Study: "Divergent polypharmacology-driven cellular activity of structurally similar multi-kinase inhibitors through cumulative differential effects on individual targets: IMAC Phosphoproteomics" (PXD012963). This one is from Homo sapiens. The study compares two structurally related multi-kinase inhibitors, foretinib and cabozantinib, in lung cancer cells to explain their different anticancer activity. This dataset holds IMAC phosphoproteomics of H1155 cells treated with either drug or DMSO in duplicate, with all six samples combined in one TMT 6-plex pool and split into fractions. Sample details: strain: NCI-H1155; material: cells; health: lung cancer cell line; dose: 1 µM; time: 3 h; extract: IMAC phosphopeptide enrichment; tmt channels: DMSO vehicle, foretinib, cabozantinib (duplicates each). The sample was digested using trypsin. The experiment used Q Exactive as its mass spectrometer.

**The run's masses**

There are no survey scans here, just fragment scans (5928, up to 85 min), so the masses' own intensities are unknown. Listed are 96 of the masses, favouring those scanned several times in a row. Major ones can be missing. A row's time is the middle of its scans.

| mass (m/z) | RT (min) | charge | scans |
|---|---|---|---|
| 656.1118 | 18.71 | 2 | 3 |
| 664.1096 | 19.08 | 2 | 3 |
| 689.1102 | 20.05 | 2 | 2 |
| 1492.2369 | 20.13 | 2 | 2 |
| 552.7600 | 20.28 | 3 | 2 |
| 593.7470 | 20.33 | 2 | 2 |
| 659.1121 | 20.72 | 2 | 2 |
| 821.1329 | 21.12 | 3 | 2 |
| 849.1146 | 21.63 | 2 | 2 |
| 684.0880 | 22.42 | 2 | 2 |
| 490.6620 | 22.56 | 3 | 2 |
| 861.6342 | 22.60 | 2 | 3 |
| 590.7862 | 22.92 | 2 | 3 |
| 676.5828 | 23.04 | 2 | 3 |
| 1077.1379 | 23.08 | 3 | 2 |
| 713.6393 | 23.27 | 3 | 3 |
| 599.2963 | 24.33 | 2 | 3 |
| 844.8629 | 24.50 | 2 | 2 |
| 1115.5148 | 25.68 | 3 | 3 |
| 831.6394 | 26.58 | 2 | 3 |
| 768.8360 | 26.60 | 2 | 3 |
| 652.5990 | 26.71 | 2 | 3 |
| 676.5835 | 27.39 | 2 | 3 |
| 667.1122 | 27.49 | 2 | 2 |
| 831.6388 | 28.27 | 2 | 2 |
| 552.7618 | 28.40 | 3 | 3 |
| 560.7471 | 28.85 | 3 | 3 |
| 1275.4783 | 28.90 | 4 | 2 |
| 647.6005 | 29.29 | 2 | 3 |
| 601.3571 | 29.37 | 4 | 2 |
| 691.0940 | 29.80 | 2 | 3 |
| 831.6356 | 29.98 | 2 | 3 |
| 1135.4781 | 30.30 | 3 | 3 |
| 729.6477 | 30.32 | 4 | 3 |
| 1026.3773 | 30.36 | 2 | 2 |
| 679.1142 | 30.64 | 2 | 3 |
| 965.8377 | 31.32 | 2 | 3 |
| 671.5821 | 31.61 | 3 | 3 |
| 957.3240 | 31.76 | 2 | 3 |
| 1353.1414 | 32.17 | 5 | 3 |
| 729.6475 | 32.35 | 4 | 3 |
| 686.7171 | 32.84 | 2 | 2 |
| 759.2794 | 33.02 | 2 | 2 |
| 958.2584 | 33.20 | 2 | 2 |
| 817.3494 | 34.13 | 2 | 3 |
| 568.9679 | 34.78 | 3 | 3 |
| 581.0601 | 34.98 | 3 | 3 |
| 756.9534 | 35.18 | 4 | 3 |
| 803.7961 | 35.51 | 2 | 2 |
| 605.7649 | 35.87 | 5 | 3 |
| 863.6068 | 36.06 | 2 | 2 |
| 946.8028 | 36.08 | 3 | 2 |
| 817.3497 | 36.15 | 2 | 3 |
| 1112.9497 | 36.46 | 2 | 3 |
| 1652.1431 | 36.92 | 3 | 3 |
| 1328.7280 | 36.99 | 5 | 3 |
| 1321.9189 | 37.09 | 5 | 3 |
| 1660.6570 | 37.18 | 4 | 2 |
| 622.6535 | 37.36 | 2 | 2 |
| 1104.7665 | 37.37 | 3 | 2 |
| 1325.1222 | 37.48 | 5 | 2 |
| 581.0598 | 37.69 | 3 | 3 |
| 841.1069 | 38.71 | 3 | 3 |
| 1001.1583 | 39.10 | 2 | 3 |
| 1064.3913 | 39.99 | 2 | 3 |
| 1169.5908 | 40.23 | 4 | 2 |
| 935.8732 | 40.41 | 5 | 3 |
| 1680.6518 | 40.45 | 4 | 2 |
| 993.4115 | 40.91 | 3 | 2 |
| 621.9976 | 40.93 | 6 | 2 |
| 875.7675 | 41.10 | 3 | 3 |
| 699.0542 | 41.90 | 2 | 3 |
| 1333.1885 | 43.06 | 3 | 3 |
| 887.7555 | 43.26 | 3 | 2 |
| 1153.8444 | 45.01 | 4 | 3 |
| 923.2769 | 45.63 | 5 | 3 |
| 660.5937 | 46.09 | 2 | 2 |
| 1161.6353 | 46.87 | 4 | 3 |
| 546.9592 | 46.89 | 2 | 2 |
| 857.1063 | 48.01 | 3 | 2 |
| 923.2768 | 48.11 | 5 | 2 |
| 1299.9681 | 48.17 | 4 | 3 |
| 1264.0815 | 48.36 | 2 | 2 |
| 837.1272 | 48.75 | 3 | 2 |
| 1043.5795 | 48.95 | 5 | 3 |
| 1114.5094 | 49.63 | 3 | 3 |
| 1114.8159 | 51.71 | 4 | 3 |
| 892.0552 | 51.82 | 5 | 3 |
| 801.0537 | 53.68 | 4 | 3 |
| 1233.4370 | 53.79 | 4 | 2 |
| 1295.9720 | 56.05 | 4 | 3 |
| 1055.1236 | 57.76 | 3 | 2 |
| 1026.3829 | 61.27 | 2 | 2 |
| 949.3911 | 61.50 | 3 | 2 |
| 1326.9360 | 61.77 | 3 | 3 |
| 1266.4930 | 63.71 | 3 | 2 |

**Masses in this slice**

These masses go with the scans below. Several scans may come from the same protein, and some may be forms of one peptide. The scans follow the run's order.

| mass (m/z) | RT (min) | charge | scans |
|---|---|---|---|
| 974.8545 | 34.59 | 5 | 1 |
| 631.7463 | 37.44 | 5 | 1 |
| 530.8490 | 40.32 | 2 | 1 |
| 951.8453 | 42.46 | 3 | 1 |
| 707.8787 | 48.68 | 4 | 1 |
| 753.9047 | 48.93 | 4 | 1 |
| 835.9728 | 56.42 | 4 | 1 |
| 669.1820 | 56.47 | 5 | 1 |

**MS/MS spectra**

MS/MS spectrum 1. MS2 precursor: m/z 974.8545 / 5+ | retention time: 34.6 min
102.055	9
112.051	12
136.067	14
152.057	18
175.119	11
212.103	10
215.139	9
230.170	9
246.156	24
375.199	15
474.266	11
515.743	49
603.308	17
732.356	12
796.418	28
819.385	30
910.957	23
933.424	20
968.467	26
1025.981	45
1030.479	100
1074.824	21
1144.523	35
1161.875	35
Plausible peptides:
  (+229.16)-NQATSATSEK(+229.16)DNDDDQSDK(+229.16)GTYT(+79.97)IELENPNSEEVEAR picked at isotope +2 (unlikely)
  (+229.16)-NQATSATSEK(+229.16)DNDDDQSDK(+229.16)GT(+79.97)YTIELENPNSEEVEAR picked at isotope +2 (unlikely)
  (+229.16)-NQATSATSEK(+229.16)DNDDDQS(+79.97)DK(+229.16)GTYTIELENPNSEEVEAR picked at isotope +2 (unlikely)
  (+229.16)-NQATSATSEK(+229.16)DNDDDQS(+79.97)DK(+229.16)GTYTIELEN(+0.98)PNSEEVEAR picked at isotope +1 (unlikely)
Interpreted peaks for the leading candidate: 175.119 [y_1], 246.156 [y_2], 375.199 [y_3], 474.266 [y_4], 603.308 [y_5], 732.356 [y_6], 819.385 [y_7], 933.424 [y_8], 1030.479 [y_9], 515.743 [y_9++], 1144.523 [y_10], 796.418 [b_11++], 910.957 [b_13++], 968.467 [b_14++], 1025.981 [b_15++], 212.103 [int NP], 102.055 [immonium E], 230.170 [cleaved tag]

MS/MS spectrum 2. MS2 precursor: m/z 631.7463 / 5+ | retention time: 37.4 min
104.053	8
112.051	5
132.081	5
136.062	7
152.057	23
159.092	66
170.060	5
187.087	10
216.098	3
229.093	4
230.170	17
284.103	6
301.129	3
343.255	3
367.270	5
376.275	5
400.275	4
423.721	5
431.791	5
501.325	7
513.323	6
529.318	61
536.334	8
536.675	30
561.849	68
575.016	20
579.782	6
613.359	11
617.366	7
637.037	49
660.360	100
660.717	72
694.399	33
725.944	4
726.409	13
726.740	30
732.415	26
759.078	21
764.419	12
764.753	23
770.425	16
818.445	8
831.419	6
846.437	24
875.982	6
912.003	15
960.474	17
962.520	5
Plausible peptides:
  (+229.16)-LGEMWNNTAADDK(+229.16)QPYEK(+229.16)K(+229.16) (confident)
Interpreted peaks: 376.275 [y_1], 367.270 [y_2++], 431.791 [y_3++], 513.323 [y_4++], 561.849 [y_5++], 536.675 [y_7+++], 575.016 [y_8+++], 613.359 [y_9+++], 637.037 [y_10+++], 660.717 [y_11+++], 694.399 [y_12+++], 732.415 [y_13+++], 770.425 [y_14+++], 343.255 [b_1], 400.275 [b_2], 529.318 [b_3], 660.360 [b_4], 846.437 [b_5], 960.474 [b_6], 617.366 [y_6-NH3++], 501.325 [a_3], 818.445 [a_5], 216.098 [int NT], 229.093 [int NN], 301.129 [int WN], 104.053 [immonium M], 159.092 [immonium W], 230.170 [cleaved tag]

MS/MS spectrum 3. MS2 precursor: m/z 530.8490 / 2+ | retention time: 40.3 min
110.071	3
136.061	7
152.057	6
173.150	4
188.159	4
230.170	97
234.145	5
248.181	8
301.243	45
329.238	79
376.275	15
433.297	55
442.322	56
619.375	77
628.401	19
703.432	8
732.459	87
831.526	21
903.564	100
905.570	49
Plausible peptides: no peptide assigned

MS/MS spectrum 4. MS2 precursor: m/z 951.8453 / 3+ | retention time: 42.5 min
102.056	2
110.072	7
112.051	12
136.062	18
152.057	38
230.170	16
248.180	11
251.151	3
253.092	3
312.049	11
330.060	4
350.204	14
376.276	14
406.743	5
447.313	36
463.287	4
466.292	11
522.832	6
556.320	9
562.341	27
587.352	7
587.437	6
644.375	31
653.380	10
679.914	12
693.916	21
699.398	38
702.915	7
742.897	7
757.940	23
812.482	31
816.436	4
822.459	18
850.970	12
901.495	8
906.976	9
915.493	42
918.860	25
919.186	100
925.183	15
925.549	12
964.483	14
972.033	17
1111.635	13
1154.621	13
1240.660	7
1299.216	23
Plausible peptides:
  (+229.16)-K(+229.16)QFS(+79.97)LENVQEGEILHDAK(+229.16) picked at isotope +1 (confident)
Interpreted peaks: 376.276 [y_1], 447.313 [y_2], 562.341 [y_3], 699.398 [y_4], 350.204 [y_4++], 812.482 [y_5], 406.743 [y_5++], 463.287 [y_6++], 1111.635 [y_8], 556.320 [y_8++], 742.897 [b_8++], 964.483 [b_12++], 466.292 [b_4-H3PO4++], 522.832 [b_5-H3PO4++], 587.352 [b_6-H3PO4++], 644.375 [b_7-H3PO4++], 693.916 [b_8-H3PO4++], 757.940 [b_9-H3PO4++], 822.459 [b_10-H3PO4++], 850.970 [b_11-H3PO4++], 915.493 [b_12-H3PO4++], 972.033 [b_13-H3PO4++], 1154.621 [b_16-H3PO4++], 918.860 [parent-H3PO4+++], 251.151 [int LH], 253.092 [int HD], 102.056 [immonium E], 110.072 [immonium H], 230.170 [cleaved tag]

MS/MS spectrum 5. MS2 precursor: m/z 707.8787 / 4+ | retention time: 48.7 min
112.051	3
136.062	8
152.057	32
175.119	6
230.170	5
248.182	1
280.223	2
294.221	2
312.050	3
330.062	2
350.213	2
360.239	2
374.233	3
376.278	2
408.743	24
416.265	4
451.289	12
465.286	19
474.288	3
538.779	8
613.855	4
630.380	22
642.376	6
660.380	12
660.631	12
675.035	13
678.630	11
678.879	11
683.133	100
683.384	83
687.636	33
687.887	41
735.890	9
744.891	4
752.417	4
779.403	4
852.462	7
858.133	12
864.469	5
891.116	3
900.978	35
Plausible peptides:
  (+229.16)-K(+229.16)C(+57.02)S(+79.97)LPAEEDSVLEK(+229.16)LGER picked at isotope +1 (confident)
Interpreted peaks: 175.119 [y_1], 416.265 [y_5++], 630.380 [y_9++], 687.887 [y_10++], 752.417 [y_11++], 852.462 [y_13++], 900.978 [y_14++], 294.221 [b_1++], 374.233 [b_2++], 678.879 [y_10-H2O++], 408.743 [b_3-H3PO4++], 465.286 [b_4-H3PO4++], 613.855 [b_7-H3PO4++], 735.890 [b_9-H3PO4++], 779.403 [b_10-H3PO4++], 683.133 [parent-H3PO4++++], 230.170 [cleaved tag], 683.384 [parent-H3PO4++++ iso1]

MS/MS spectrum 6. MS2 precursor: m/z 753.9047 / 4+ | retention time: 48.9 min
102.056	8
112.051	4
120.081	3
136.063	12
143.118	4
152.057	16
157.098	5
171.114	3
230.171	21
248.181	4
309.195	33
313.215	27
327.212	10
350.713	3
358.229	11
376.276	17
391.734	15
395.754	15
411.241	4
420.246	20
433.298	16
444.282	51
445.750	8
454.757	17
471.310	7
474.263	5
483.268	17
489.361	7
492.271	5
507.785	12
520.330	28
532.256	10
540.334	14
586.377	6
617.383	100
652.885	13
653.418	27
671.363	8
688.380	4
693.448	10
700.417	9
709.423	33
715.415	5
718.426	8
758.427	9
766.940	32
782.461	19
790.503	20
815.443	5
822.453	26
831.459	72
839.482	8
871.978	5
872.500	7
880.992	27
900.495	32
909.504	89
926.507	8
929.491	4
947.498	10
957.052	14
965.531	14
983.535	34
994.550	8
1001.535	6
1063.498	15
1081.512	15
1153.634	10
Plausible peptides:
  (+229.16)-QLS(+79.97)LEGSGLGVEDLK(+229.16)DNTPSGK(+229.16) picked at isotope +1 (confident)
Interpreted peaks: 376.276 [y_1], 433.298 [y_2], 520.330 [y_3], 617.383 [y_4], 309.195 [y_4++], 718.426 [y_5], 947.498 [y_7], 652.885 [y_8++], 709.423 [y_9++], 766.940 [y_10++], 831.459 [y_11++], 880.992 [y_12++], 909.504 [y_13++], 994.550 [y_15++], 358.229 [b_1], 471.310 [b_2], 1081.512 [b_8], 700.417 [y_5-H2O], 350.713 [y_5-H2O++], 815.443 [y_6-NH3], 929.491 [y_7-H2O], 758.427 [y_10-NH3++], 822.453 [y_11-H2O++], 900.495 [y_13-H2O++], 540.334 [b_3-H3PO4], 653.418 [b_4-H3PO4], 782.461 [b_5-H3PO4], 839.482 [b_6-H3PO4], 926.507 [b_7-H3PO4], 983.535 [b_8-H3PO4], 1063.498 [b_8-H2O], 1153.634 [b_10-H3PO4], 143.118 [int GL-CO], 157.098 [int GV], 171.114 [int GL], 586.377 [int DLK(+229.16)], 688.380 [int K(+229.16)DNT], 715.415 [int EDLK(+229.16)], 102.056 [immonium E], 230.171 [cleaved tag]

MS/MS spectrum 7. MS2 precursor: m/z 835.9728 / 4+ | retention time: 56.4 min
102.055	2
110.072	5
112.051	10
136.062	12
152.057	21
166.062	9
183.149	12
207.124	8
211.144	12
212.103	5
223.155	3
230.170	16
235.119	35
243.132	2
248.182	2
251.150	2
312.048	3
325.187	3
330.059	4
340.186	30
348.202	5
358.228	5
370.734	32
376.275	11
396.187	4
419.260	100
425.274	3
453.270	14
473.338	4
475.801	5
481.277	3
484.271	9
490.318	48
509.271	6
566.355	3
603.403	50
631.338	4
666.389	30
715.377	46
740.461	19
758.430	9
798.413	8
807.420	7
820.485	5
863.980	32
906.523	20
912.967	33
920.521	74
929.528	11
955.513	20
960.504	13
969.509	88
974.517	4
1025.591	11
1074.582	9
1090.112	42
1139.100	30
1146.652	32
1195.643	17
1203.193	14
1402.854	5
Plausible peptides:
  (+229.16)-QGS(+79.97)FTIEK(+229.16)PSPNIPIELIPHINK(+229.16) picked at isotope +1 (likely)
  (+229.16)-QGSFT(+79.97)IEK(+229.16)PSPNIPIELIPHINK(+229.16) picked at isotope +1 (unlikely)
Interpreted peaks for the leading candidate: 376.275 [y_1], 490.318 [y_2], 603.403 [y_3], 740.461 [y_4], 370.734 [y_4++], 419.260 [y_5++], 475.801 [y_6++], 1402.854 [y_10], 358.228 [b_1], 715.377 [b_8++], 807.420 [b_10++], 912.967 [b_12++], 969.509 [b_13++], 1074.582 [b_15++], 1139.100 [b_16++], 1195.643 [b_17++], 820.485 [y_5-NH3], 484.271 [b_3-H3PO4], 631.338 [b_4-H3PO4], 974.517 [b_7-H3PO4], 666.389 [b_8-H3PO4++], 758.430 [b_10-H3PO4++], 798.413 [b_10-H2O++], 863.980 [b_12-H3PO4++], 920.521 [b_13-H3PO4++], 960.504 [b_13-H2O++], 1025.591 [b_15-H3PO4++], 1090.112 [b_16-H3PO4++], 1146.652 [b_17-H3PO4++], 1203.193 [b_18-H3PO4++], 183.149 [int IP-CO], 207.124 [int PH-CO], 211.144 [int IP], 212.103 [int PN], 223.155 [int HI-CO], 235.119 [int PH], 243.132 [int IE], 251.150 [int HI], 325.187 [int PNI], 340.186 [int PIE], 348.202 [int IPH], 396.187 [int PSPN], 453.270 [int IPIE], 509.271 [int PSPNI], 566.355 [int PIELI], 102.055 [immonium E], 110.072 [immonium H], 230.170 [cleaved tag]

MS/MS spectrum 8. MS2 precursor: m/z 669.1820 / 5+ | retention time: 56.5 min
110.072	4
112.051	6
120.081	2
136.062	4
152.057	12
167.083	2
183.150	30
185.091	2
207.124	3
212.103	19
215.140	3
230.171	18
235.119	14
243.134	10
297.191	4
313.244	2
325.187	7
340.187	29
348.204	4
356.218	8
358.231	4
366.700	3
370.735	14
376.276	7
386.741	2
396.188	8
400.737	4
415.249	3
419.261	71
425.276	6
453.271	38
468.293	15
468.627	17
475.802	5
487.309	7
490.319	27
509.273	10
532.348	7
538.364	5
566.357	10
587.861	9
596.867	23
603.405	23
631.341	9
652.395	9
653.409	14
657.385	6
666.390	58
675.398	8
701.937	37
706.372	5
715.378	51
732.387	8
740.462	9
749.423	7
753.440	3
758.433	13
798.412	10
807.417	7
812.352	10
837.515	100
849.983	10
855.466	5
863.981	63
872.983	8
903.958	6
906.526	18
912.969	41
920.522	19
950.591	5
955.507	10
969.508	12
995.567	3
Plausible peptides:
  (+229.16)-QGS(+79.97)FTIEK(+229.16)PSPNIPIELIPHINK(+229.16) picked at isotope +2 (probable)
Interpreted peaks: 376.276 [y_1], 490.319 [y_2], 603.405 [y_3], 740.462 [y_4], 370.735 [y_4++], 837.515 [y_5], 419.261 [y_5++], 950.591 [y_6], 475.802 [y_6++], 532.348 [y_7++], 596.867 [y_8++], 653.409 [y_9++], 701.937 [y_10++], 468.293 [y_10+++], 358.231 [b_1], 415.249 [b_2], 715.378 [b_8++], 807.417 [b_10++], 912.969 [b_12++], 969.508 [b_13++], 587.861 [y_8-H2O++], 631.341 [b_4-H3PO4], 732.387 [b_5-H3PO4], 812.352 [b_5-H2O], 666.390 [b_8-H3PO4++], 706.372 [b_8-H2O++], 758.433 [b_10-H3PO4++], 798.412 [b_10-H2O++], 863.981 [b_12-H3PO4++], 903.958 [b_12-H2O++], 920.522 [b_13-H3PO4++], 167.083 [int PS-H2O], 185.091 [int PS], 207.124 [int PH-CO], 212.103 [int PN], 215.140 [int TI], 235.119 [int PH], 243.134 [int IE], 325.187 [int PNI], 340.187 [int PIE], 348.204 [int IPH], 356.218 [int IEL], 396.188 [int PSPN], 453.271 [int IPIE], 487.309 [int EK(+229.16)], 509.273 [int PSPNI], 566.357 [int PIELI], 110.072 [immonium H], 120.081 [immonium F], 230.171 [cleaved tag], 468.627 [y_10+++ iso1]

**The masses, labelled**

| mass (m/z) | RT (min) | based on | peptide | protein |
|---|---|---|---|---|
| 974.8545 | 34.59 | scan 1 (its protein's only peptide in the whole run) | (+229.16)-NQATSATSEK(+229.16)DNDDDQSDK(+229.16)GTYT(+79.97)IELENPNSEEVEAR picked at isotope +2 (only a guess) | CEP170, if the peptide is right (rests on one peptide) |
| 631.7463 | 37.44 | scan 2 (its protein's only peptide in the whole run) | (+229.16)-LGEMWNNTAADDK(+229.16)QPYEK(+229.16)K(+229.16) | HMGB1 (rests on one peptide) |
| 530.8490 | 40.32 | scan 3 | unknown | - |
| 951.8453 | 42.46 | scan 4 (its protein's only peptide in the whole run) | (+229.16)-K(+229.16)QFS(+79.97)LENVQEGEILHDAK(+229.16) picked at isotope +1 | N4BP1 (rests on one peptide) |
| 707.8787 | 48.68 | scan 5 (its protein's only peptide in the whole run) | (+229.16)-K(+229.16)C(+57.02)S(+79.97)LPAEEDSVLEK(+229.16)LGER picked at isotope +1 | MAP4 (rests on one peptide) |
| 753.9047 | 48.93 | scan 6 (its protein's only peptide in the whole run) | (+229.16)-QLS(+79.97)LEGSGLGVEDLK(+229.16)DNTPSGK(+229.16) picked at isotope +1 | SYNRG (rests on one peptide) |
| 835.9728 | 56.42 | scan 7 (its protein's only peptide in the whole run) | (+229.16)-QGS(+79.97)FTIEK(+229.16)PSPNIPIELIPHINK(+229.16) picked at isotope +1 (site uncertain) | CEP170 (rests on one peptide) |
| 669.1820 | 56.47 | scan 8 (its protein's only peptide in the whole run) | (+229.16)-QGS(+79.97)FTIEK(+229.16)PSPNIPIELIPHINK(+229.16) picked at isotope +2 | CEP170 (rests on one peptide) |